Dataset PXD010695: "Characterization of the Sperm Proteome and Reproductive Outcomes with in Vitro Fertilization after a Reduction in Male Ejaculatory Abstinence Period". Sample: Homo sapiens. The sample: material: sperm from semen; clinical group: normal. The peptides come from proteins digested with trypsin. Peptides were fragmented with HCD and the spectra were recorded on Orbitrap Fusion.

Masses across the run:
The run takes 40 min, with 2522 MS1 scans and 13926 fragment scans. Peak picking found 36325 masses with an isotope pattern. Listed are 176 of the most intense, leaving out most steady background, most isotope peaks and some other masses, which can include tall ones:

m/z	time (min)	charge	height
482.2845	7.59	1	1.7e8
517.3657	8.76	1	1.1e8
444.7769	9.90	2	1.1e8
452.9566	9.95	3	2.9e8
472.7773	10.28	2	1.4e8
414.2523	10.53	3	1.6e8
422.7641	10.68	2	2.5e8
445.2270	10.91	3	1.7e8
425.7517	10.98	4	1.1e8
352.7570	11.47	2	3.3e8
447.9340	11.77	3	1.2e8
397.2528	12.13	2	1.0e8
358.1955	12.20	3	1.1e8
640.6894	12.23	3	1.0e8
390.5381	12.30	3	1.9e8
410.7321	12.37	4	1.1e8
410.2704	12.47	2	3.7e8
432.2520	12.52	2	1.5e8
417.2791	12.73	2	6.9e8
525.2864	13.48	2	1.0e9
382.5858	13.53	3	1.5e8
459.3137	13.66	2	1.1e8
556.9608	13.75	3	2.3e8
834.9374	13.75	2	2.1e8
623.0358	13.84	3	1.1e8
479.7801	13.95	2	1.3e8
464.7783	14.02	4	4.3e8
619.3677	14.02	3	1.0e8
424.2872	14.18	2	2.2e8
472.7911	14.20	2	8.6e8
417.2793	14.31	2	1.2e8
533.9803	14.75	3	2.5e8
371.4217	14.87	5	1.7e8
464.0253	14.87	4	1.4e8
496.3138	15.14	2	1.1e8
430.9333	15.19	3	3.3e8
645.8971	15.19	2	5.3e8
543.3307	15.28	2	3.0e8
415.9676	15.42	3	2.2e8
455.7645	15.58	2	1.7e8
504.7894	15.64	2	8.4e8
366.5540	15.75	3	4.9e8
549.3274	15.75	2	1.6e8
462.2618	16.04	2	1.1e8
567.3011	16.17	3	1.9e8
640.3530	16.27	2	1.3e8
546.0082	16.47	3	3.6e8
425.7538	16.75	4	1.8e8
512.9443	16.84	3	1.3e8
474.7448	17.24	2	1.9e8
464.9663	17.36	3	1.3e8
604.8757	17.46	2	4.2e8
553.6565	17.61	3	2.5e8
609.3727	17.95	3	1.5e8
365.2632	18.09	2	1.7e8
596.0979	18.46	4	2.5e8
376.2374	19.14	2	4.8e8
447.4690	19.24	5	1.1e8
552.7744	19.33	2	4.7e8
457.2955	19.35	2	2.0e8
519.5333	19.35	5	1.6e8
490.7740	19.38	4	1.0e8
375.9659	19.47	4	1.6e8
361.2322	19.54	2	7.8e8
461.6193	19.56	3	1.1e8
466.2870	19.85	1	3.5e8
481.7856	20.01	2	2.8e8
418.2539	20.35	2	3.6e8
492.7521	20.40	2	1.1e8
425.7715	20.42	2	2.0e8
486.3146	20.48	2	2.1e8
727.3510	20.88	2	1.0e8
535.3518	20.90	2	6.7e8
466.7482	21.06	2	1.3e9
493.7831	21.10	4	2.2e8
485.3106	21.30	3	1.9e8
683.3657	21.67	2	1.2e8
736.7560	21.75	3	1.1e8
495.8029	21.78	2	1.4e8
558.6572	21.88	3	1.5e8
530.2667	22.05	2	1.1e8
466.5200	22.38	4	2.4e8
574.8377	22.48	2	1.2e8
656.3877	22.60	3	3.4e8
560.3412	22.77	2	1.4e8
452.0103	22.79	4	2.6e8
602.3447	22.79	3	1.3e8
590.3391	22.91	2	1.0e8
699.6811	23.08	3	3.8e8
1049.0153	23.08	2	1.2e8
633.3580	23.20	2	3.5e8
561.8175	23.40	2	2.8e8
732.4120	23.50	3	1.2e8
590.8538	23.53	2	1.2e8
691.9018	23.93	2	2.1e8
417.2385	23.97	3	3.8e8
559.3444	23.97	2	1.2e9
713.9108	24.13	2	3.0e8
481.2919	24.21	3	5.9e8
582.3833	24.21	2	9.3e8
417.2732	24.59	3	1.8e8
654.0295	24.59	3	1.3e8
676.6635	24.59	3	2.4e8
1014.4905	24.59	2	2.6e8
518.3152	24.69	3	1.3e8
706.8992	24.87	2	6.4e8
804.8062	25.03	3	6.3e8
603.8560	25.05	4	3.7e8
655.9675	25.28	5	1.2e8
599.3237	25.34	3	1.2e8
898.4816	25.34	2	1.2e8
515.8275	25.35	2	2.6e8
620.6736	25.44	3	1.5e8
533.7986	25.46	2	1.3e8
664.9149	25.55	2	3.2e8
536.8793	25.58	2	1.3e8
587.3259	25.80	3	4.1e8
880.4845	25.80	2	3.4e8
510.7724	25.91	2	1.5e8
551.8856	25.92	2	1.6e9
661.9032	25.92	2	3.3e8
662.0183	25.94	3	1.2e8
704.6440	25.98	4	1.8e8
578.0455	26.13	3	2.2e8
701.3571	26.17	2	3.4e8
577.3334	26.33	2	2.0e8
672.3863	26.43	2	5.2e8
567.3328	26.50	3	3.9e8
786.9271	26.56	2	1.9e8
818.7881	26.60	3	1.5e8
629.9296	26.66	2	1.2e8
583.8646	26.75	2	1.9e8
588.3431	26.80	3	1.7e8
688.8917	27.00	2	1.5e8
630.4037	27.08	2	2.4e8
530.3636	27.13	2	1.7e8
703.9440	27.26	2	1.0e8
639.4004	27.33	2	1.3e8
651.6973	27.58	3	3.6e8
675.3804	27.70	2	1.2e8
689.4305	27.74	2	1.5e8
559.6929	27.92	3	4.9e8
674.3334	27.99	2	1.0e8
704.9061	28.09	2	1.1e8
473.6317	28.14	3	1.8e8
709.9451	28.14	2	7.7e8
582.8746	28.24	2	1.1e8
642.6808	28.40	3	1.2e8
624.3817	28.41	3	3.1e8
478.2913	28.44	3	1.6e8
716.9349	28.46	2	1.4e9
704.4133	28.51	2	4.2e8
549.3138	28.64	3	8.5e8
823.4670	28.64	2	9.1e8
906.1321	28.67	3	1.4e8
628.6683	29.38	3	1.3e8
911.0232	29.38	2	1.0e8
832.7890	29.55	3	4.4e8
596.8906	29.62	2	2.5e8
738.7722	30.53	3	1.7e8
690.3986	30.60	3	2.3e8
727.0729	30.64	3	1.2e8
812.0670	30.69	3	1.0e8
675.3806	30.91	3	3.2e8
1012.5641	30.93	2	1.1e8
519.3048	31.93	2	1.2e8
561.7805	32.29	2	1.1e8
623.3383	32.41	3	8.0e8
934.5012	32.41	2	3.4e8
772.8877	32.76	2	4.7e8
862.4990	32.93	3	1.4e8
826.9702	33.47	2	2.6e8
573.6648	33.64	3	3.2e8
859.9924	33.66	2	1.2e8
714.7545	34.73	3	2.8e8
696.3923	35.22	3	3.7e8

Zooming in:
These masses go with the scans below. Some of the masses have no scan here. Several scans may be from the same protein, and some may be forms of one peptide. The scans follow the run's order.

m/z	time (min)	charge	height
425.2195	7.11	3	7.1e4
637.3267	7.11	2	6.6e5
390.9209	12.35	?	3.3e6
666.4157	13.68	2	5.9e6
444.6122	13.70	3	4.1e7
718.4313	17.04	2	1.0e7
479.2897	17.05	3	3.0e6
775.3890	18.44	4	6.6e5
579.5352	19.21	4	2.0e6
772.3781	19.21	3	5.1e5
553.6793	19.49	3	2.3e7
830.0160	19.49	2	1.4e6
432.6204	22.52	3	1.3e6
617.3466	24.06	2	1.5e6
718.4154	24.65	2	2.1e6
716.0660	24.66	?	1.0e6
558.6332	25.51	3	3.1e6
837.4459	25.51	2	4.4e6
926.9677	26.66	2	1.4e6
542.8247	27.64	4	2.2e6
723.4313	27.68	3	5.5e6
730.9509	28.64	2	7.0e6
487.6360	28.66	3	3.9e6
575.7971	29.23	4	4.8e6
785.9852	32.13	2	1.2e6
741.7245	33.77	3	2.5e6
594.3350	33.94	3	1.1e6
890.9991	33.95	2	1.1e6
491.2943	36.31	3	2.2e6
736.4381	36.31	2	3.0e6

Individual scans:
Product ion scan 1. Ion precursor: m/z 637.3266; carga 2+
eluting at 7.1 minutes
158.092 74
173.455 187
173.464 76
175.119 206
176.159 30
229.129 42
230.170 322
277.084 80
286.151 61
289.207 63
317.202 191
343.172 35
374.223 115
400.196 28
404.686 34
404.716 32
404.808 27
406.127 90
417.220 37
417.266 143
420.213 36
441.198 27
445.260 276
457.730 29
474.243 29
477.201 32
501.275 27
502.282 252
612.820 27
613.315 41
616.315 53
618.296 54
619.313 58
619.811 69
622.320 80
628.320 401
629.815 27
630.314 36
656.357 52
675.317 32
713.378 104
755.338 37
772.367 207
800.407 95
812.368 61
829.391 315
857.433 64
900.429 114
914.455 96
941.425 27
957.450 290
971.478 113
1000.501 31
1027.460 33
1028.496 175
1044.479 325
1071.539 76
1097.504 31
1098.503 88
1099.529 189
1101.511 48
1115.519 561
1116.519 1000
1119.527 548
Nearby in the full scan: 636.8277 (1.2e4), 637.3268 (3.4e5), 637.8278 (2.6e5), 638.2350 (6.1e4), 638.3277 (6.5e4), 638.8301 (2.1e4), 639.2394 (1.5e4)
Interpreted peaks:
y1 +R 175.119
y5 417.220
y6 +G 474.243
y8 +GS 618.296
y9 +G 675.317
y10 +P 772.367
y11 +G 829.391
y12 +A 900.429
y13 +G 957.450
b1 +(tmt)-S 317.202
b2 +G 374.223
b3 +A 445.260
b4 +G 502.282
b6 +PG 656.357
b7 +G 713.378
b8 +S 800.407
b9 +G 857.433
b10 +G 914.455
b11 +G 971.478
b12 +G 1028.496
b13 +A 1099.529
y1-NH3 158.092
y2-NH3 229.129
y3-NH3 286.151
y4-NH3 343.172
y5-NH3 400.196
y10-NH3 755.338
y11-NH3 812.368
a1 289.207
a3 417.266
a12 1000.501
a13 1071.539
prec-H2O²⁺ 628.320
cleaved tag 230.170
Best match: (tmt)-SGAGPGGSGGGGAR
Reliability: 0.99
From: Translation initiation factor eIF2B subunit epsilon (EIF2B5, Q13144)

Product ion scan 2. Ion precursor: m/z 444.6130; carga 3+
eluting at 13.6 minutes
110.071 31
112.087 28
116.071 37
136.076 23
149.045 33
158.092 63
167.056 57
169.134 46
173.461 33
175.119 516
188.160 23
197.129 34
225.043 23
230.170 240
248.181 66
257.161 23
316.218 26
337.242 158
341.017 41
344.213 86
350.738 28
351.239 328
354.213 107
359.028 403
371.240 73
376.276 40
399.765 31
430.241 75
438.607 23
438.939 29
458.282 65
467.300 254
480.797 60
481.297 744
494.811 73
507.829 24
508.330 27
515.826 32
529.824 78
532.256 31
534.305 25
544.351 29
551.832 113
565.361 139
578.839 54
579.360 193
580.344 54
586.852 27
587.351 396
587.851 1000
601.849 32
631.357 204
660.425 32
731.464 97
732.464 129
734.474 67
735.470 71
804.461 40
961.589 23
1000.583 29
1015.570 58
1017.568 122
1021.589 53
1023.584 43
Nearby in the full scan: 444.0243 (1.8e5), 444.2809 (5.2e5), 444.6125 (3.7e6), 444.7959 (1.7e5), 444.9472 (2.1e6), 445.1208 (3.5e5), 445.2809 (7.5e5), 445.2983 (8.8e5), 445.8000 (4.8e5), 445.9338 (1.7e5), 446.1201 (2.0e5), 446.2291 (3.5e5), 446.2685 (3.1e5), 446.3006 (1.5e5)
Interpreted peaks:
y1 +R 175.119
y3 +PV 371.240
y4 +Y 534.305
y5 +P 631.357
y6²⁺ +K(tmt) 494.811
b1 +(tmt)-N 344.213
b2²⁺ +K(tmt) 351.239
b3²⁺ +P 399.765
b4 +Y 961.589
b4²⁺ 481.297
b5²⁺ +P 529.824
b6²⁺ +V 579.360
y1-NH3 158.092
y2-NH3 257.161
y3-NH3 354.213
a1 316.218
prec-H2O³⁺ 438.607
prec-NH3³⁺ 438.939
imm. R-NH3 112.087
imm. Y 136.076
cleaved tag 230.170
Best match: (tmt)-NK(tmt)PYPVR
Reliability: 0.99
From: Protein ERGIC-53 (LMAN1, P49257)

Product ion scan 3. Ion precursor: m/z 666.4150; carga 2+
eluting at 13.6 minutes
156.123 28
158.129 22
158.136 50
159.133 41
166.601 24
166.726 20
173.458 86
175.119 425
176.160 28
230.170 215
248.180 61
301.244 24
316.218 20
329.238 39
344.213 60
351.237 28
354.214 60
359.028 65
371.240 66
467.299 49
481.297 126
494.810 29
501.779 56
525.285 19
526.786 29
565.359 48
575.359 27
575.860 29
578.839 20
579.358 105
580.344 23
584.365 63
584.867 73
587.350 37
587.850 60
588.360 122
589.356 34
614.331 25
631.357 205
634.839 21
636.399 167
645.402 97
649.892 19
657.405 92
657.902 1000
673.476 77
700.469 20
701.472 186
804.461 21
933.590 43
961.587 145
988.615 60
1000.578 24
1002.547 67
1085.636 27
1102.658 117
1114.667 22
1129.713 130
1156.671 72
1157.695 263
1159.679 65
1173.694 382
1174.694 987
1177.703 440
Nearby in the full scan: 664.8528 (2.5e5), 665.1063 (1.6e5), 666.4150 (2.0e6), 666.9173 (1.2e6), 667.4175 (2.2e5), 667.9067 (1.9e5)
Same neutral mass as scan 2, in a different charge state and at about the same time. Shared peaks include that scan's b1, b4, b4²⁺, b6²⁺, y1, y3, y5 and y6²⁺.
Interpreted peaks:
y1 +R 175.119
y3 +PV 371.240
y5 +PY 631.357
y6 +K(tmt) 988.615
y6²⁺ 494.810
b1 +(tmt)-N 344.213
b2 +K(tmt) 701.472
b4 +PY 961.587
b4²⁺ 481.297
b6²⁺ +PV 579.358
y3-NH3 354.214
y5-NH3 614.331
a1 316.218
a2 673.476
a4 933.590
prec-H2O²⁺ 657.405
prec-NH3²⁺ 657.902
cleaved tag 230.170
Best match: (tmt)-NK(tmt)PYPVR
Reliability: 0.80
From: Protein ERGIC-53 (LMAN1, P49257), if the peptide is right

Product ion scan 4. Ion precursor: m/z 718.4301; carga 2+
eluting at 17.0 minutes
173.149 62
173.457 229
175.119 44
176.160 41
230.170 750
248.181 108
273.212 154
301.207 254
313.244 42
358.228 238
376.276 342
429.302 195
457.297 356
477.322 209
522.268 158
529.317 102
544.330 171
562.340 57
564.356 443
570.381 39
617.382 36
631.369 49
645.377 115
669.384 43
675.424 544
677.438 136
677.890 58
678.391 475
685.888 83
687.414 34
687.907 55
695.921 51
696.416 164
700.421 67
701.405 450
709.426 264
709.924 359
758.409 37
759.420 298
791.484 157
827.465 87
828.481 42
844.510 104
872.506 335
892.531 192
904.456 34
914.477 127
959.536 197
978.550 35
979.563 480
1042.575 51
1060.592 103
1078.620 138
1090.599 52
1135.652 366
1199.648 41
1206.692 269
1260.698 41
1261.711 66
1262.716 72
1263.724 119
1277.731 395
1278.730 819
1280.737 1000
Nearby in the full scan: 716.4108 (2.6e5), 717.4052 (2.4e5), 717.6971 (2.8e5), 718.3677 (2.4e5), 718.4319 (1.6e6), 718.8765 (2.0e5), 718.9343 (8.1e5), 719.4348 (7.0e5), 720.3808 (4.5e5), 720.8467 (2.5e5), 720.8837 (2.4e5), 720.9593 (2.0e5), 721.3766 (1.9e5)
Interpreted peaks:
y1 +K(tmt) 376.276
y2 +T 477.322
y3 +S 564.356
y4 +I 677.438
y5 +N 791.484
y6 +T 892.531
y7 +S 979.563
y9 +GV 1135.652
b1 +(tmt)-A 301.207
b2 +G 358.228
b3 +V 457.297
b4 +S 544.330
b5 +T 645.377
b6 +N 759.420
b7 +I 872.506
b8 +S 959.536
b9 +T 1060.592
b9-H2O 1042.575
a1 273.212
a3 429.302
a5 617.382
a7 844.510
prec-H2O²⁺ 709.426
cleaved tag 230.170
prec-H2O²⁺+i 709.924
Best match: (tmt)-AGVSTNISTK(tmt)
Reliability: 0.99
From: Nuclear pore complex protein Nup98-Nup96 (NUP98, P52948)

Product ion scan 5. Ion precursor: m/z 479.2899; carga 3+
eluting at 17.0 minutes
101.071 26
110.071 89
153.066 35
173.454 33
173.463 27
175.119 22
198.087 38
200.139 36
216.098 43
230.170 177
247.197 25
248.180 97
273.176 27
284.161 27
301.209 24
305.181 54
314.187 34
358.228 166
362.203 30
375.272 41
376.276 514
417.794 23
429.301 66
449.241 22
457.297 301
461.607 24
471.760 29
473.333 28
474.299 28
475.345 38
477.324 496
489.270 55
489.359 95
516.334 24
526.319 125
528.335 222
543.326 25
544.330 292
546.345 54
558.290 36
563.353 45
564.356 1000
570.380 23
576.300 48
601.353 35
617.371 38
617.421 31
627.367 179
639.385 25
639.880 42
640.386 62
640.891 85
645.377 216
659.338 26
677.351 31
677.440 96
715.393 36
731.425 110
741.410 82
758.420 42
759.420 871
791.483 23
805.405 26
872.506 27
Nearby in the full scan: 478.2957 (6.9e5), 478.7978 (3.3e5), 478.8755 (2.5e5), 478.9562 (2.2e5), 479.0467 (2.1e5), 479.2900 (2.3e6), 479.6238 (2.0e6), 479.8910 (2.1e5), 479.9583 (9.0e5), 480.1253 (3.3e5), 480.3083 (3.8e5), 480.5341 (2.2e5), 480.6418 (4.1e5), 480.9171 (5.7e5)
The same neutral mass as scan 4, at another charge and at about the same time. Shared peaks include that scan's b5, b6, b7, y1, y2, y3, y4 and y5.
Interpreted peaks:
y1 +K(tmt) 376.276
y2 +T 477.324
y3 +S 564.356
y4 +I 677.440
y5 +N 791.483
b1 +(tmt)-A 301.209
b2 +G 358.228
b3 +V 457.297
b4 +S 544.330
b5 +T 645.377
b6 +N 759.420
b7 +I 872.506
y3-H2O 546.345
b4-H2O 526.319
b5-H2O 627.367
b6-H2O 741.410
a3 429.301
a4 516.334
a6 731.425
int TN-H2O 198.087
int TN 216.098
cleaved tag 230.170
Best match: (tmt)-AGVSTNISTK(tmt)
Reliability: 0.99
From: Nuclear pore complex protein Nup98-Nup96 (NUP98, P52948)

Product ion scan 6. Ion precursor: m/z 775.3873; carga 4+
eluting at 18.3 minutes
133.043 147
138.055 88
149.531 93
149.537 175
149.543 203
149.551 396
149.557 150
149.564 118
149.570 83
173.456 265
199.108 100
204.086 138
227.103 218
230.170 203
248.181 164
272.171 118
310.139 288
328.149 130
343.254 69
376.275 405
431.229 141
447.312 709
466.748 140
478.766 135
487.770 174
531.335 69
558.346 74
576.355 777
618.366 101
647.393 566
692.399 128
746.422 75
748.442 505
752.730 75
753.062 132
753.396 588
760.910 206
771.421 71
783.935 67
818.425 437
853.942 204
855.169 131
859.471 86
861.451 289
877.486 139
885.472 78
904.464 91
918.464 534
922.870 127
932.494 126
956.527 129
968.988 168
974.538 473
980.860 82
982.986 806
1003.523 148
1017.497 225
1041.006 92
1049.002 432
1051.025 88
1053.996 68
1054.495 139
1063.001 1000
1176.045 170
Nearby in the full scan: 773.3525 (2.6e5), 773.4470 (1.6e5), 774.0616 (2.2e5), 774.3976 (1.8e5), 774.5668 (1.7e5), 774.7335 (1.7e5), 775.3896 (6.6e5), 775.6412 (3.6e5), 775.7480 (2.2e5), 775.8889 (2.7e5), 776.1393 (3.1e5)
Interpreted peaks:
y1 +K(tmt) 376.275
y2 +A 447.312
y3 +E 576.355
y4 +A 647.393
y5 +T 748.442
y6 +E 877.486
y7 +P 974.538
y7²⁺ 487.770
b1 +(tmt)-L 343.254
b3 +ST 531.335
b4 +S 618.366
b5 +Q 746.422
b6 +D 861.451
b7 +A 932.494
b8 +A 1003.523
b10²⁺ +C(cam)K(tmt) 760.910
b11²⁺ +D 818.425
b12²⁺ +A 853.942
b13²⁺ +E 918.464
b14²⁺ +E 982.986
b15²⁺ +C(cam) 1063.001
b17²⁺ +PE 1176.045
y3-H2O 558.346
y6-H2O 859.471
y7-H2O 956.527
y7-H2O²⁺ 478.766
b15-H2O²⁺ 1053.996
b15-NH3²⁺ 1054.495
int PE-CO 199.108
int PE 227.103
int PET-H2O 310.139
int PET 328.149
imm. C(cam) 133.043
cleaved tag 230.170
Best match: (tmt)-LSTSQDAAC(cam)K(tmt)DAEEC(cam)PETAEAK(tmt)
Reliability: 0.99
From: Serine/threonine-protein phosphatase 6 regulatory subunit 3 (PPP6R3, Q5H9R7)

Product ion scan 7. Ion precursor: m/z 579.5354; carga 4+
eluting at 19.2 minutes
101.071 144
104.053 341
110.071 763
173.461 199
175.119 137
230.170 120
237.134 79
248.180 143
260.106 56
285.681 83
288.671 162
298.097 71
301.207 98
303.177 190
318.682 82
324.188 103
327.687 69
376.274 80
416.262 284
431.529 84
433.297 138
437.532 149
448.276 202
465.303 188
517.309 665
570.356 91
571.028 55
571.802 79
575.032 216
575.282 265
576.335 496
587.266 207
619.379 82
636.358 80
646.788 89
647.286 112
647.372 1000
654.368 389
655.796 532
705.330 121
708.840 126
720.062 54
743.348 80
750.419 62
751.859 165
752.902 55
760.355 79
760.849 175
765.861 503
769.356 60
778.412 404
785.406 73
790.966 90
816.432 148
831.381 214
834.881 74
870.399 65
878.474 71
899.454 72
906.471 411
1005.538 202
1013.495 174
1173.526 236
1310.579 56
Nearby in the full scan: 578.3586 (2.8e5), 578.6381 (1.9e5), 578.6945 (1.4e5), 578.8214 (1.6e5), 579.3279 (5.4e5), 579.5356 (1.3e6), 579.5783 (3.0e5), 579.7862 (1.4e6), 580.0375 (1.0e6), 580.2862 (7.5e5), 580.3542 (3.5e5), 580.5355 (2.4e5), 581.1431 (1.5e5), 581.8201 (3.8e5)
Interpreted peaks:
y1 +R 175.119
y3 +GA 303.177
y4 +L 416.262
y5 +T 517.309
y6 +H 654.368
y6²⁺ 327.687
y7 +M 785.406
y8 +N 899.454
y9 +N 1013.495
y10 +C(cam) 1173.526
y10²⁺ 587.266
y11 +H 1310.579
y11²⁺ 655.796
y11³⁺ 437.532
y12²⁺ +V 705.330
y13²⁺ +Q 769.356
y14²⁺ +M 834.881
y15²⁺ +A 870.399
b1 +(tmt)-A 301.207
b2 +F 448.276
b3 +Q 576.335
b4 +A 647.372
b5 +M 778.412
b6 +Q 906.471
b7 +V 1005.538
b8²⁺ +H 571.802
b10²⁺ +C(cam)N 708.840
b11²⁺ +N 765.861
b12²⁺ +M 831.381
y6-H2O 636.358
y6-H2O²⁺ 318.682
y11-H2O²⁺ 646.788
y11-NH3²⁺ 647.286
y13-H2O²⁺ 760.355
y13-NH3²⁺ 760.849
a4 619.379
a5 750.419
a6 878.474
prec-H2O⁴⁺ 575.032
prec-NH3⁴⁺ 575.282
int VH 237.134
int MQ 260.106
int HC(cam) 298.097
imm. Q 101.071
imm. M 104.053
imm. H 110.071
cleaved tag 230.170
Best match: (tmt)-AFQAMQVHC(cam)NNMHTLGAR
Reliability: 0.99
From: Epithelial discoidin domain-containing receptor 1 (DDR1, Q08345)

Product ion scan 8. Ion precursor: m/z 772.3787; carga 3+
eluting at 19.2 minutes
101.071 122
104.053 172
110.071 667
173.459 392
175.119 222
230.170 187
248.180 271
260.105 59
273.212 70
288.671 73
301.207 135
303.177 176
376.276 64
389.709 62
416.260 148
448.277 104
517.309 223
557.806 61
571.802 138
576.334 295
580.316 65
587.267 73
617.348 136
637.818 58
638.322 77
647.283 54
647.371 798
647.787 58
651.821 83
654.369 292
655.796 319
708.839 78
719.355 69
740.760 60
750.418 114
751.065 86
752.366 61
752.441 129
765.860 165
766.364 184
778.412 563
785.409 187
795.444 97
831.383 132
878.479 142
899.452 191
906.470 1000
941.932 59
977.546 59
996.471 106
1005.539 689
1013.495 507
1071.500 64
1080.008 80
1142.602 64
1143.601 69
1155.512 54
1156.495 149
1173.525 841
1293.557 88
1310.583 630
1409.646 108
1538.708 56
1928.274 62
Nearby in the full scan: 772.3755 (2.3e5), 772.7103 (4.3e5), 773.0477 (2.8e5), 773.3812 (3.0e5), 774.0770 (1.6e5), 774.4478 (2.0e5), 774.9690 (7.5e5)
The same neutral mass as scan 7, in a different charge state and at about the same time. Shared peaks include scan 7's y6, y7, y8, y9, y10, y10²⁺, y11 and y11²⁺.
Interpreted peaks:
y1 +R 175.119
y3 +GA 303.177
y4 +L 416.260
y5 +T 517.309
y6 +H 654.369
y7 +M 785.409
y8 +N 899.452
y9 +N 1013.495
y10 +C(cam) 1173.525
y10²⁺ 587.267
y11 +H 1310.583
y11²⁺ 655.796
y12 +V 1409.646
b1 +(tmt)-A 301.207
b2 +F 448.277
b3 +Q 576.334
b4 +A 647.371
b5 +M 778.412
b6 +Q 906.470
b7 +V 1005.539
b8 +H 1142.602
b8²⁺ 571.802
b9²⁺ +C(cam) 651.821
b10²⁺ +N 708.839
b11²⁺ +N 765.860
b12²⁺ +M 831.383
y9-NH3 996.471
y10-H2O 1155.512
y10-NH3 1156.495
y11-NH3 1293.557
y11-NH3²⁺ 647.283
a1 273.212
a5 750.418
a6 878.479
a7 977.546
int MQ 260.105
imm. Q 101.071
imm. M 104.053
imm. H 110.071
cleaved tag 230.170
y11-NH3²⁺+i 647.787
b11²⁺+i 766.364
b8+i 1143.601
Best match: (tmt)-AFQAMQVHC(cam)NNMHTLGAR
Reliability: 0.99
From: Epithelial discoidin domain-containing receptor 1 (DDR1, Q08345)

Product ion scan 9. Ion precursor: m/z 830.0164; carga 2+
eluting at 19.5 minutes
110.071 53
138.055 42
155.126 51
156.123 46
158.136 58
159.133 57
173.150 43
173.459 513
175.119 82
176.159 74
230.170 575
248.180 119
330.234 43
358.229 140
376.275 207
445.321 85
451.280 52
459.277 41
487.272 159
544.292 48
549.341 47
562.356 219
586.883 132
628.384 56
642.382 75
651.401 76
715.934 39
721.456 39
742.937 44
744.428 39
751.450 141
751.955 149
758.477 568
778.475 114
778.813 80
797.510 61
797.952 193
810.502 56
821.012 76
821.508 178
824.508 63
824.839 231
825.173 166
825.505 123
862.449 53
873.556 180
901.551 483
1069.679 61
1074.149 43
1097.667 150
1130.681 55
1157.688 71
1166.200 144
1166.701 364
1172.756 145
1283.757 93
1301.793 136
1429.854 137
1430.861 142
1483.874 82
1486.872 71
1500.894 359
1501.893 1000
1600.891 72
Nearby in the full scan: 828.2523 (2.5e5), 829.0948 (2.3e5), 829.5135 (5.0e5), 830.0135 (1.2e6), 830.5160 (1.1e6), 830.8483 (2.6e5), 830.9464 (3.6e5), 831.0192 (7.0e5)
Interpreted peaks:
y1 +K(tmt) 376.275
y2 +W 562.356
y4 +PV 758.477
y6 +GK(tmt) 1172.756
y6²⁺ 586.883
y7 +E 1301.793
y7²⁺ 651.401
b1 +(tmt)-Q 358.229
b2 +E 487.272
b3 +G 544.292
b4 +K(tmt) 901.551
b4²⁺ 451.280
b6 +PV 1097.667
b6²⁺ 549.341
b7 +W 1283.757
b7²⁺ 642.382
a1 330.234
a2 459.277
a4 873.556
a6 1069.679
prec-H2O²⁺ 821.012
prec-NH3²⁺ 821.508
cleaved tag 230.170
Best match: (tmt)-QEGK(tmt)PVWK(tmt)
Reliability: 0.99
From: Mitochondrial enolase superfamily member 1 (ENOSF1, Q7L5Y1)

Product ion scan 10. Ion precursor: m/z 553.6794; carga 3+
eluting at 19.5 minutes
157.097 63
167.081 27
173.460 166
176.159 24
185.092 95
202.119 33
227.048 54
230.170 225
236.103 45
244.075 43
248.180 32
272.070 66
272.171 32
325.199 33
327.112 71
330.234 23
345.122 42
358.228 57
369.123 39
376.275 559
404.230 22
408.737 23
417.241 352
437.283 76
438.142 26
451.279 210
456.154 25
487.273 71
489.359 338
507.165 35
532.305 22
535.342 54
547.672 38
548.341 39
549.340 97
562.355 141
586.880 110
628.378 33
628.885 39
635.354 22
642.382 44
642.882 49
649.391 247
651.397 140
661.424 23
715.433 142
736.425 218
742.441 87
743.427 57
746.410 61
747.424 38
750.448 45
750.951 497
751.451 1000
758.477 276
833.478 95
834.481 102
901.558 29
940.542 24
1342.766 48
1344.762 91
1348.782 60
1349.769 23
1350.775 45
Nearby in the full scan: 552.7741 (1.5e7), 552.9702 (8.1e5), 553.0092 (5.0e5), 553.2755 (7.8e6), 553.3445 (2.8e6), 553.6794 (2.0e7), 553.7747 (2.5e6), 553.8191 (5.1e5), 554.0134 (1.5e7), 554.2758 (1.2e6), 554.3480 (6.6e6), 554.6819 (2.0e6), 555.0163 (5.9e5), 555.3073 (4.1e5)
Same neutral mass as scan 9, in a different charge state and at about the same time. Recurring here: that scan's b4²⁺, b6²⁺, b7²⁺, y1, y2, y4, y6²⁺ and y7²⁺.
Interpreted peaks:
y1 +K(tmt) 376.275
y2 +W 562.355
y3 +V 661.424
y4 +P 758.477
y6²⁺ +GK(tmt) 586.880
y7²⁺ +E 651.397
b1 +(tmt)-Q 358.228
b2 +E 487.273
b4 +GK(tmt) 901.558
b4²⁺ 451.279
b6²⁺ +PV 549.340
b7²⁺ +W 642.382
y7-NH3²⁺ 642.882
a1 330.234
prec-H2O³⁺ 547.672
cleaved tag 230.170
Best match: (tmt)-QEGK(tmt)PVWK(tmt)
Reliability: 0.99
From: Mitochondrial enolase superfamily member 1 (ENOSF1, Q7L5Y1)

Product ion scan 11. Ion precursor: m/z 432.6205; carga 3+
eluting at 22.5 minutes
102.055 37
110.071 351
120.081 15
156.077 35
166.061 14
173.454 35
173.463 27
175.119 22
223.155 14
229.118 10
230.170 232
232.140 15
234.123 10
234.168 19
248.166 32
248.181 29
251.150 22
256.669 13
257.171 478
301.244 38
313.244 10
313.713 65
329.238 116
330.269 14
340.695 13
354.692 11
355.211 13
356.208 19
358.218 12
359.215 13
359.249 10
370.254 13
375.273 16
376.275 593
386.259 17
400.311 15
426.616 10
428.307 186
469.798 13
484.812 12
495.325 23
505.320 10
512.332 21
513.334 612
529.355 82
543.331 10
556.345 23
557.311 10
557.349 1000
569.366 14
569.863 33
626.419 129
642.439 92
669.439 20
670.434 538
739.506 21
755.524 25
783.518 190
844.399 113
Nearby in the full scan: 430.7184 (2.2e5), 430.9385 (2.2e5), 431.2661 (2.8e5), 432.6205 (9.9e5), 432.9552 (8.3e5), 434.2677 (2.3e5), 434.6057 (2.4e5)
Interpreted peaks:
y1 +K(tmt) 376.275
y2 +H 513.334
y2²⁺ 257.171
y3 +L 626.419
y3²⁺ 313.713
y4 +L 739.506
y4²⁺ 370.254
b1 +(tmt)-V 329.238
b2 +V 428.307
b3 +E 557.349
b4 +L 670.434
b5 +L 783.518
y1-NH3 359.249
y2-H2O 495.325
a1 301.244
a2 400.311
a3 529.355
a4 642.439
a5 755.524
prec-H2O³⁺ 426.616
int LH-CO 223.155
int VE 229.118
int LH 251.150
imm. E 102.055
imm. H 110.071
cleaved tag 230.170
Best match: (tmt)-VVELLHK(tmt)
Reliability: 0.85
Other contenders: (tmt)-VVEILHK(tmt) (confidence 0.10)
Leucine and isoleucine cannot be told apart here.
From: Ankyrin-1 (ANK1, P16157) (or a close relative)

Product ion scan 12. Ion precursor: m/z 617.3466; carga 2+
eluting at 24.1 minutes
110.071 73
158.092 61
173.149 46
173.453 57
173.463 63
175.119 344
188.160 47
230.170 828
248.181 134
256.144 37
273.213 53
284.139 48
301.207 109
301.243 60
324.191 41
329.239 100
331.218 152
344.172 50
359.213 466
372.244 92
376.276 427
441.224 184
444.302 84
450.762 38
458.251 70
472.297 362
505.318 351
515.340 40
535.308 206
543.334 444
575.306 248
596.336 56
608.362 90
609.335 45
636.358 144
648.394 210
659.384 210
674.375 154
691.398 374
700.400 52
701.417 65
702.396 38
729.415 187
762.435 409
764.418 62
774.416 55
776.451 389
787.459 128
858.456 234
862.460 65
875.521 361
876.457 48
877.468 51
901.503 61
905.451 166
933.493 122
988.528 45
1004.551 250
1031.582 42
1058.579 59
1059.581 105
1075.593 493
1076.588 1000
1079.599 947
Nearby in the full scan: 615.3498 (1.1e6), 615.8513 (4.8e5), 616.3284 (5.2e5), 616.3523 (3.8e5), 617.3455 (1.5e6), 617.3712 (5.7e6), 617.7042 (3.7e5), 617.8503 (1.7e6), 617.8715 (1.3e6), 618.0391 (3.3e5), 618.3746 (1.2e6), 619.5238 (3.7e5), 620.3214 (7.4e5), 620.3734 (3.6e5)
Interpreted peaks:
y1 +R 175.119
y6 659.384
y7 +D 774.416
y8 +M 905.451
b1 +(tmt)-V 329.239
b3 +MD 575.306
b4 +V 674.375
b5 +I 787.459
b6 +N 901.503
b7 +S 988.528
b8 +A 1059.581
y1-NH3 158.092
a1 301.243
a8 1031.582
cleaved tag 230.170
Best match: (tmt)-VMDVINSAR
Reliability: 0.90
From: CDP-diacylglycerol--glycerol-3-phosphate 3-phosphatidyltransferase, mitochondrial (PGS1, Q32NB8)
Probable second peptide in the scan: (tmt)-AAYIQPWR, charge 2, m/z 617.35; its peaks: b2 372.244, y3 458.251, b3 535.308, b4 648.394, b5 776.451, y6 862.460, y7 933.493

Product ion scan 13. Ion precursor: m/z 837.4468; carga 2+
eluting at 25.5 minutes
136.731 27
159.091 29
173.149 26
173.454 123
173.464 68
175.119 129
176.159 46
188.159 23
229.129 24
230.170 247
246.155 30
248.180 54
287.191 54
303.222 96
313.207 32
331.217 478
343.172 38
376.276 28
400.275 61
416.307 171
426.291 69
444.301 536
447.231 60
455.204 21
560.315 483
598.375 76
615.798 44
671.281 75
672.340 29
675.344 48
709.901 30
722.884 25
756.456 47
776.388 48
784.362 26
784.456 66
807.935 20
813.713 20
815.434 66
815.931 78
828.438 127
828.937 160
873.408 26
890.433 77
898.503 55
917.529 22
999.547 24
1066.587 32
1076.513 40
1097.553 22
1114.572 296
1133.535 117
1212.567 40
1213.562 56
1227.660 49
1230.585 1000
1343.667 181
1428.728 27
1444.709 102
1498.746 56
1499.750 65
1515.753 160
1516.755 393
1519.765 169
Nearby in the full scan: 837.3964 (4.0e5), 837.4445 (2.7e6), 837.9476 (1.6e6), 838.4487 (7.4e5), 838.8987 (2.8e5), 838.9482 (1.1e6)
Interpreted peaks:
y1 +R 175.119
y2 +A 246.155
y4 +SN 447.231
y5 +I 560.315
y6 +D 675.344
y7 +T 776.388
y8 +N 890.433
y9 +W 1076.513
y10 +G 1133.535
y11 +P 1230.585
y11²⁺ 615.798
y12 +L 1343.667
y12²⁺ 672.340
b1 +(tmt)-T 331.217
b2 +L 444.301
b4 +PG 598.375
b5 +W 784.456
b6 +N 898.503
b7 +T 999.547
b8 +D 1114.572
b9 +I 1227.660
b11 +SN 1428.728
y2-NH3 229.129
y3-NH3 343.172
y8-NH3 873.408
y11-H2O 1212.567
y11-NH3 1213.562
b2-H2O 426.291
b8-NH3 1097.553
a1 303.222
a2 416.307
a5 756.456
prec-H2O²⁺ 828.438
prec-NH3²⁺ 828.937
int PGWN 455.204
int PGWNTD 671.281
imm. W 159.091
cleaved tag 230.170
Best match: (tmt)-TLPGWNTDISNAR
Reliability: 0.99
From: Adenylosuccinate synthetase isozyme 2 (ADSS2, P30520)

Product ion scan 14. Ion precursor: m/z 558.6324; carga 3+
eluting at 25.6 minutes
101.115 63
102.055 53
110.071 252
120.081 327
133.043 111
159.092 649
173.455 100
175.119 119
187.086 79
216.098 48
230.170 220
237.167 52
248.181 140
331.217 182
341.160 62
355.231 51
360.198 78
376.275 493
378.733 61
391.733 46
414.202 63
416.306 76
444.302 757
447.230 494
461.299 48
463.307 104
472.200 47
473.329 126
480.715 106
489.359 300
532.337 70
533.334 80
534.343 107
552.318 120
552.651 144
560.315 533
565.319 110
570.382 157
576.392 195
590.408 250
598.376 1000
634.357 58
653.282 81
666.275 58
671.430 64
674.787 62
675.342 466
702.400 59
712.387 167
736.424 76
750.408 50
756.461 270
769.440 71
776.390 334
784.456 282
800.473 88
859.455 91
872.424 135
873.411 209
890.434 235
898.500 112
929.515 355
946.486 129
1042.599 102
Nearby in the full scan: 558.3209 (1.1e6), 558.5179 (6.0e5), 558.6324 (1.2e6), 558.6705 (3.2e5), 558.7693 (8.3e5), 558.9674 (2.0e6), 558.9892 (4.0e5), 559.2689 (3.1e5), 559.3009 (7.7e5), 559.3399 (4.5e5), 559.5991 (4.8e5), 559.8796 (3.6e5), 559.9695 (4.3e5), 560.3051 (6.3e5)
The same neutral mass as scan 13, in a different charge state and at about the same time. Recurring here: scan 13's b5, b6, y1, y4, y5, y6, y7 and y8.
Interpreted peaks:
y1 +R 175.119
y3 +NA 360.198
y4 +S 447.230
y5 +I 560.315
y6 +D 675.342
y7 +T 776.390
y8 +N 890.434
b1 +(tmt)-T 331.217
b2 +L 444.302
b4 +PG 598.376
b5 +W 784.456
b6 +N 898.500
y8-H2O 872.424
y8-NH3 873.411
a2 416.306
a4 570.382
a5 756.461
int NT 216.098
int PGW 341.160
imm. W 159.092
cleaved tag 230.170
Best match: (tmt)-TLPGWNTDISNAR
Reliability: 0.99
From: Adenylosuccinate synthetase isozyme 2 (ADSS2, P30520)

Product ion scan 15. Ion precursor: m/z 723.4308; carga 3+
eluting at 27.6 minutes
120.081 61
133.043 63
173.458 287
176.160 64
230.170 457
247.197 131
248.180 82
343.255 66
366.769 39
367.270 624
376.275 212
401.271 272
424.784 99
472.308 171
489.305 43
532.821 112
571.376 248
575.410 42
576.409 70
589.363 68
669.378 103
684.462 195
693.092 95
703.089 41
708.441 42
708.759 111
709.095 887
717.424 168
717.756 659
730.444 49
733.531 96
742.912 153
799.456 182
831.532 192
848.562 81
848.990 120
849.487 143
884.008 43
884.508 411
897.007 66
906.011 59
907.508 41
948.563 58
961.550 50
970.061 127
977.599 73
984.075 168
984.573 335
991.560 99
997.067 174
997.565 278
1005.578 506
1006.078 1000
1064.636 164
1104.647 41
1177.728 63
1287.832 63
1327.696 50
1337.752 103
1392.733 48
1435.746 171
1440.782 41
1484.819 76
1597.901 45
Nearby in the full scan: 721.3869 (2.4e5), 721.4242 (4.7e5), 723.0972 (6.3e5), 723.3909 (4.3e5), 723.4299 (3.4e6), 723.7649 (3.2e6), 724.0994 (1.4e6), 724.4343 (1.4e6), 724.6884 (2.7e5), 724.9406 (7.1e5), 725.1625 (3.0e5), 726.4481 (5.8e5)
Interpreted peaks: no ion series assigned
Best match: no confident match

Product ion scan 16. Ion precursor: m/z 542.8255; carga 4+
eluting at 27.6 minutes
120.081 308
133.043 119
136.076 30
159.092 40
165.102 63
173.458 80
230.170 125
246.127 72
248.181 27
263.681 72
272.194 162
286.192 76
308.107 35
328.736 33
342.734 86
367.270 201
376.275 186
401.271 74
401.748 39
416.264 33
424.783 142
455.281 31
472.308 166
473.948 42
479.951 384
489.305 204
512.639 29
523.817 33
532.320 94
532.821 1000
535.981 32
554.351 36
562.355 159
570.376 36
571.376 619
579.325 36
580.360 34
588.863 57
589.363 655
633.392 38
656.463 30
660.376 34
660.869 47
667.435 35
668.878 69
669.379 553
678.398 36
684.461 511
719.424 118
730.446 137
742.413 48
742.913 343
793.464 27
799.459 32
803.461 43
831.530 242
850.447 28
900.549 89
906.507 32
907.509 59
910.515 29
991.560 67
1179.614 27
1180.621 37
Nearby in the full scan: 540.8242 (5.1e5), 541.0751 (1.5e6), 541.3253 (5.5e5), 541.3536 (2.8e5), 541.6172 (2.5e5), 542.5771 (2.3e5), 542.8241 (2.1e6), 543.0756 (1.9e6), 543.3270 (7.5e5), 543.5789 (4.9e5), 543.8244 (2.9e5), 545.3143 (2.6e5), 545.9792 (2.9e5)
Interpreted peaks:
y1 +K(tmt) 376.275
y2²⁺ +K(tmt) 367.270
y3²⁺ +D 424.783
y4²⁺ +E 489.305
y9²⁺ 742.913
y10²⁺ +L 799.459
b3 +(tmt)-VEI 571.376
b4 +L 684.461
y3-NH3 831.530
y3-NH3²⁺ 416.264
cleaved tag 230.170
Best match: (tmt)-VEILPPANQEDK(tmt)K(tmt)
Reliability: 0.45
From: Nucleoplasmin-2 (NPM2, Q86SE8), if the peptide is right

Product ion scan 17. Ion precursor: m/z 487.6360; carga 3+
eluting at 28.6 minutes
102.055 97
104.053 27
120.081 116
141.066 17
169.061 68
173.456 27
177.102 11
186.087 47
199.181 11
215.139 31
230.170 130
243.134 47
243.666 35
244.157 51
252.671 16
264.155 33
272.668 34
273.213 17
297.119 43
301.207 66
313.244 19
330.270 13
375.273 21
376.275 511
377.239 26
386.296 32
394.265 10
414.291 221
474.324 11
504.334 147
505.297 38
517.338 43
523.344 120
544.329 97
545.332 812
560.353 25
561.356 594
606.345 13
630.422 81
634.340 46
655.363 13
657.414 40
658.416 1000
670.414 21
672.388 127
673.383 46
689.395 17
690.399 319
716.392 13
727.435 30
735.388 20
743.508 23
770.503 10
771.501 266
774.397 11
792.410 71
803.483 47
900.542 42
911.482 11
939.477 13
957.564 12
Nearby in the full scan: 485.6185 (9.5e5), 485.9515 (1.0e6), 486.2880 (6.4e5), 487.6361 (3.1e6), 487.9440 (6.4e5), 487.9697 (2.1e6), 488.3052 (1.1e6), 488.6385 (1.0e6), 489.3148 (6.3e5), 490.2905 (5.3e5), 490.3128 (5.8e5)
Interpreted peaks:
y1 +K(tmt) 376.275
y2 +Q 504.334
y2²⁺ 252.671
y3 +G 561.356
y4 +E 690.399
y5 +L 803.483
b1 +(tmt)-A 301.207
b2 +I 414.291
b3 +M 545.332
b4 +L 658.416
b5 +L 771.501
b6 +E 900.542
b7 +G 957.564
y2-NH3²⁺ 244.157
y3-NH3 544.329
y3-NH3²⁺ 272.668
y4-H2O 672.388
a1 273.213
a2 386.296
a3 517.338
a4 630.422
a5 743.508
int GQ 186.087
int LE-CO 215.139
int LE 243.134
imm. E 102.055
imm. M 104.053
cleaved tag 230.170
Best match: (tmt)-AIMLLEGQK(tmt)
Reliability: 0.99
From: Epimerase family protein SDR39U1 (SDR39U1, Q9NRG7)

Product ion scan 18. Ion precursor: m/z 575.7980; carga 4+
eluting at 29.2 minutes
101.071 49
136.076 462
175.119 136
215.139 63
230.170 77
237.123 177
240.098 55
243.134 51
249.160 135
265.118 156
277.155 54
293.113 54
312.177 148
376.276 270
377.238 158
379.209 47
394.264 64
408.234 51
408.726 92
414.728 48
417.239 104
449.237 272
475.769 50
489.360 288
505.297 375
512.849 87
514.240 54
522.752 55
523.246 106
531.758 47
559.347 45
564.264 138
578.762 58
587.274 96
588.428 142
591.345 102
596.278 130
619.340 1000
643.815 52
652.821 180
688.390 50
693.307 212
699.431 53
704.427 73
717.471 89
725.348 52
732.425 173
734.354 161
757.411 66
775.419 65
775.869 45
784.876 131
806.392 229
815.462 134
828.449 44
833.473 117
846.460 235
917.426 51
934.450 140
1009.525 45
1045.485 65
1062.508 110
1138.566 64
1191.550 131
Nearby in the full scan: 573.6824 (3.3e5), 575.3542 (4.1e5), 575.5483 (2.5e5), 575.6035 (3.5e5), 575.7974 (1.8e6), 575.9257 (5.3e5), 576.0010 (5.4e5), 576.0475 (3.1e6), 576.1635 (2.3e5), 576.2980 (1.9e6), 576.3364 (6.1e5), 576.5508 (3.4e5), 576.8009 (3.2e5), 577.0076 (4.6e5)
Interpreted peaks:
y1 +R 175.119
y2 +H 312.177
y3 +H 449.237
y4 +D 564.264
y5 +E 693.307
y6 +L 806.392
y7 +Q 934.450
y8 +Q 1062.508
y8²⁺ 531.758
y9 +E 1191.550
y9²⁺ 596.278
y10²⁺ +L 652.821
y11²⁺ +Y 734.354
y12²⁺ +T 784.876
b1 +(tmt)-F 377.238
b2 +Q 505.297
b3 +N 619.340
b4 +L 732.425
b5 +T 833.473
y7-NH3 917.426
y8-NH3 1045.485
y8-H2O²⁺ 522.752
y8-NH3²⁺ 523.246
y9-H2O²⁺ 587.274
y10-H2O²⁺ 643.815
y11-H2O²⁺ 725.348
y12-H2O²⁺ 775.869
b5-H2O 815.462
a3 591.345
a4 704.427
int LT 215.139
int TY-CO 237.123
int LE 243.134
int YL-CO 249.160
int TY 265.118
int YL 277.155
imm. Q 101.071
imm. Y 136.076
cleaved tag 230.170
Best match: (tmt)-FQNLTYLEQQLEDHHR
Reliability: 0.99
From: Clusterin-associated protein 1 (CLUAP1, Q96AJ1)

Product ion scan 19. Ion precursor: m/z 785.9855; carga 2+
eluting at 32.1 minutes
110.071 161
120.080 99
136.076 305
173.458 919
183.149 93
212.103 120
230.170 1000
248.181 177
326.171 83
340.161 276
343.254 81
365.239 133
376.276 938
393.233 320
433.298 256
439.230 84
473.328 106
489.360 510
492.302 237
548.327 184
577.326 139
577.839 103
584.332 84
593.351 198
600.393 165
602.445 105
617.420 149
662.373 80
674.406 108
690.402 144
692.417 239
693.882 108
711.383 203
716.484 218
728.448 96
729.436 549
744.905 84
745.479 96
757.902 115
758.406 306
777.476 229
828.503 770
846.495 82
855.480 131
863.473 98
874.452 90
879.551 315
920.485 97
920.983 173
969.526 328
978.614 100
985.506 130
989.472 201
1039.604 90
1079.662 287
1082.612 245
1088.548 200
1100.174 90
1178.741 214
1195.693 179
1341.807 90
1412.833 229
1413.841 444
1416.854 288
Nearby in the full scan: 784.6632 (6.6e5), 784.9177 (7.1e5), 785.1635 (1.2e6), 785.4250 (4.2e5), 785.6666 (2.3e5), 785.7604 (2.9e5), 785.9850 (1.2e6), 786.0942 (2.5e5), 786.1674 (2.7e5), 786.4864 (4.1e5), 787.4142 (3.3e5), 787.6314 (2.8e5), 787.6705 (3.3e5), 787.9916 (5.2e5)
Interpreted peaks:
y1 +K(tmt) 376.276
y2 +I 489.360
y3 +L 602.445
y4 +N 716.484
y5 +Y 879.551
y6 +V 978.614
y7 +T 1079.662
y8 +V 1178.741
b1 +(tmt)-Y 393.233
b2 +V 492.302
b3 +T 593.351
b4 +V 692.417
b5 +Y 855.480
b6 +N 969.526
b7 +L 1082.612
b8 +I 1195.693
b4-H2O 674.406
a1 365.239
prec-NH3²⁺ 777.476
imm. Y 136.076
cleaved tag 230.170
Best match: (tmt)-YVTVYNLIK(tmt)
Reliability: 0.99
From: Ubiquitin carboxyl-terminal hydrolase 8 (USP8, P40818)

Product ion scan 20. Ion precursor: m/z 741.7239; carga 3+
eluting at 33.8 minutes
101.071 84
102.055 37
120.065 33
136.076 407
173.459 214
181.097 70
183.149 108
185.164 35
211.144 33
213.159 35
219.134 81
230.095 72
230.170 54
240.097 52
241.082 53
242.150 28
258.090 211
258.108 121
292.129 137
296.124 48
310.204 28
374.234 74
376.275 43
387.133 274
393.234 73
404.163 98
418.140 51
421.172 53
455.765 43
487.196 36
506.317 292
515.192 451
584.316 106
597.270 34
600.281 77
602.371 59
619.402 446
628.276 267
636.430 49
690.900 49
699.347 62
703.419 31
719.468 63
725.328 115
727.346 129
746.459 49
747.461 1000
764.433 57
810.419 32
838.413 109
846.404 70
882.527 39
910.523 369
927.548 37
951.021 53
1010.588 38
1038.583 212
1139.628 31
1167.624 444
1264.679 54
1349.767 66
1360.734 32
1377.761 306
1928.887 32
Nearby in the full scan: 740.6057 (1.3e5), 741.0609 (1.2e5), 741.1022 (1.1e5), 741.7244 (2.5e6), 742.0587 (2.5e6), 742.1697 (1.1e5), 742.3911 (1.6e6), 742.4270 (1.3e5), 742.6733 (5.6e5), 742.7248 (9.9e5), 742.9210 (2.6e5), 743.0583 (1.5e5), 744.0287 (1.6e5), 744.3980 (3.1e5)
Interpreted peaks: no ion series assigned
Best match: not identified

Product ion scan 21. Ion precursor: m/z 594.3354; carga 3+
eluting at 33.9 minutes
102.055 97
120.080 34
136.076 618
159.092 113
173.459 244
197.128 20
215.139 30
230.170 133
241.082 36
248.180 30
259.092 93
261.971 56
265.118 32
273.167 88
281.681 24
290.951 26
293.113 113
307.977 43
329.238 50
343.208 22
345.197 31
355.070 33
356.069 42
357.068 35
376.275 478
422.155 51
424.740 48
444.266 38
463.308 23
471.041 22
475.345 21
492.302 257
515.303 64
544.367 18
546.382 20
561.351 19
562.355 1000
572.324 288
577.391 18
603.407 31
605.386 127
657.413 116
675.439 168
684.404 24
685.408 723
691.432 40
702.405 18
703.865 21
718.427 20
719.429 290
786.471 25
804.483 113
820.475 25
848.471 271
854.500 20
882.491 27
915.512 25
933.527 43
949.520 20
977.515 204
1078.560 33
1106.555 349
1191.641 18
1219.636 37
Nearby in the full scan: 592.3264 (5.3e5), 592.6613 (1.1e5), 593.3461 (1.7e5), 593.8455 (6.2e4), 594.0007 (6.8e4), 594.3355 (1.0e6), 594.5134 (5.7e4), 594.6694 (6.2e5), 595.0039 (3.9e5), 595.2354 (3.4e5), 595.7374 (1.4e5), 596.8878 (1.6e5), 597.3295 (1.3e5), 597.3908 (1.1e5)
Interpreted peaks:
y1 +K(tmt) 376.275
y2 +W 562.355
y2²⁺ 281.681
y3 +I 675.439
y4 +E 804.483
y5 +E 933.527
b1 +(tmt)-D 345.197
b2 +V 444.266
b3 +A 515.303
b4 +G 572.324
b5 +L 685.408
b6 +Y 848.471
b7 +E 977.515
b8 +E 1106.555
b9 +I 1219.636
y2-NH3²⁺ 273.167
y4-H2O 786.471
y5-H2O 915.512
a5 657.413
a6 820.475
a7 949.520
a8 1078.560
a9 1191.641
int EE-H2O 241.082
int EE 259.092
int YE-CO 265.118
int YE 293.113
int YEE 422.155
imm. E 102.055
imm. Y 136.076
imm. W 159.092
cleaved tag 230.170
Best match: (tmt)-DVAGLYEEIWK(tmt)
Reliability: 0.99
From: MAM domain-containing protein 2 (MAMDC2, Q7Z304)

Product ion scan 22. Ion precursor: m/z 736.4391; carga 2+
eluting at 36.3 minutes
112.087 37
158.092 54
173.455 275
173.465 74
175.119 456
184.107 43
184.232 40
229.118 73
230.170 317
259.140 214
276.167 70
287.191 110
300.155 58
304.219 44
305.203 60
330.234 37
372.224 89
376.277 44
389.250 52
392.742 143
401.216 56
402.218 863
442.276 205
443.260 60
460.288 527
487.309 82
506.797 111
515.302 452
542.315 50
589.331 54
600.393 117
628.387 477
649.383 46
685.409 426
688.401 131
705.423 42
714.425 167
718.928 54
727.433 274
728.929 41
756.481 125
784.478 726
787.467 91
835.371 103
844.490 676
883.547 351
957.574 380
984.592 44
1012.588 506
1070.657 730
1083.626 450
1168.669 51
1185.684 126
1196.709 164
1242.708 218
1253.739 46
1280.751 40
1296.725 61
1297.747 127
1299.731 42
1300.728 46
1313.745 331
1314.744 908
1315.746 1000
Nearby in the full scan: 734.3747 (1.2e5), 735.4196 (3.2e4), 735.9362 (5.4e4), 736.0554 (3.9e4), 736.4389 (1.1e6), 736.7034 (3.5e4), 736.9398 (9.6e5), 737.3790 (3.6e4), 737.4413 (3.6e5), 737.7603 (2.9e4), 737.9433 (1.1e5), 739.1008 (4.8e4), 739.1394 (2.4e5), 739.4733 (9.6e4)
Interpreted peaks:
y1 +R 175.119
y2 +T 276.167
y3 +L 389.250
y4 +A 460.288
y5 +E 589.331
y6 +V 688.401
y7 +V 787.467
y8 +G 844.490
y9 +I 957.574
y10 +L 1070.657
y11 +D 1185.684
b1 +(tmt)-G 287.191
b2 +D 402.218
b3 +L 515.302
b4 +I 628.387
b5 +G 685.409
b6 +V 784.478
b7 +V 883.547
b8 +E 1012.588
b9 +A 1083.626
b10 +L 1196.709
b11 +T 1297.747
y1-NH3 158.092
y2-NH3 259.140
y3-NH3 372.224
y4-H2O 442.276
y4-NH3 443.260
y11-NH3 1168.669
a3 487.309
a4 600.393
a6 756.481
a8 984.592
prec-H2O²⁺ 727.433
int DL 229.118
int VEA 300.155
imm. R-NH3 112.087
cleaved tag 230.170
Best match: (tmt)-GDLIGVVEALTR
Reliability: 0.99
From: Patatin-like phospholipase domain-containing protein 6 (PNPLA6, Q8IY17)

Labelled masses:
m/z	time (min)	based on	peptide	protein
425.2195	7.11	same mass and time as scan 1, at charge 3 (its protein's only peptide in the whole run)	(tmt)-SGAGPGGSGGGGAR	EIF2B5 (rests on one peptide)
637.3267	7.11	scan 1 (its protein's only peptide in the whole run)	(tmt)-SGAGPGGSGGGGAR	EIF2B5 (rests on one peptide)
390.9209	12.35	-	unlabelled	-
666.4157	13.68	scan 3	(tmt)-NK(tmt)PYPVR (uncertain)	LMAN1, if the peptide is right
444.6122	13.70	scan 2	(tmt)-NK(tmt)PYPVR	LMAN1
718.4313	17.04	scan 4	(tmt)-AGVSTNISTK(tmt)	NUP98
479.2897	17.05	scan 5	(tmt)-AGVSTNISTK(tmt)	NUP98
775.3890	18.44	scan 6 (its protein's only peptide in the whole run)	(tmt)-LSTSQDAAC(cam)K(tmt)DAEEC(cam)PETAEAK(tmt)	PPP6R3 (rests on one peptide)
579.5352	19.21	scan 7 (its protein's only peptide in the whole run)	(tmt)-AFQAMQVHC(cam)NNMHTLGAR	DDR1 (rests on one peptide)
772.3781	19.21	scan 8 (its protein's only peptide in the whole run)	(tmt)-AFQAMQVHC(cam)NNMHTLGAR	DDR1 (rests on one peptide)
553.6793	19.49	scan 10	(tmt)-QEGK(tmt)PVWK(tmt)	ENOSF1
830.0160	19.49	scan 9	(tmt)-QEGK(tmt)PVWK(tmt)	ENOSF1
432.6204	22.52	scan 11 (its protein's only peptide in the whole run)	(tmt)-VVELLHK(tmt)	ANK1 (or a close relative) (rests on one peptide)
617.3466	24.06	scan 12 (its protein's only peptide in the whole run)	(tmt)-VMDVINSAR	PGS1 (rests on one peptide)
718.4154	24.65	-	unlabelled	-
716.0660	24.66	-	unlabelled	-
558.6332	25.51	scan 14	(tmt)-TLPGWNTDISNAR	ADSS2
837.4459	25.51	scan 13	(tmt)-TLPGWNTDISNAR	ADSS2
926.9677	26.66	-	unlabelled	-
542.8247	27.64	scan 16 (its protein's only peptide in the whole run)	(tmt)-VEILPPANQEDK(tmt)K(tmt) (only a guess)	NPM2, if the peptide is right (rests on one peptide)
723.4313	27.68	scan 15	unlabelled	-
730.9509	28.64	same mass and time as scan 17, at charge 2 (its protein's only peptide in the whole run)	(tmt)-AIMLLEGQK(tmt)	SDR39U1 (rests on one peptide)
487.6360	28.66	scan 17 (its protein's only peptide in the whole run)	(tmt)-AIMLLEGQK(tmt)	SDR39U1 (rests on one peptide)
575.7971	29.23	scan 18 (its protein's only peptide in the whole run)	(tmt)-FQNLTYLEQQLEDHHR	CLUAP1 (rests on one peptide)
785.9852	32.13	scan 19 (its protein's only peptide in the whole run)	(tmt)-YVTVYNLIK(tmt)	USP8 (rests on one peptide)
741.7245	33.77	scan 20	unlabelled	-
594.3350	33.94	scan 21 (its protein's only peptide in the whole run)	(tmt)-DVAGLYEEIWK(tmt)	MAMDC2 (rests on one peptide)
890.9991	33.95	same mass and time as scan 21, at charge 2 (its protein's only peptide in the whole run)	(tmt)-DVAGLYEEIWK(tmt)	MAMDC2 (rests on one peptide)
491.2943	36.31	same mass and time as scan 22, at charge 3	(tmt)-GDLIGVVEALTR	PNPLA6
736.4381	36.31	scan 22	(tmt)-GDLIGVVEALTR	PNPLA6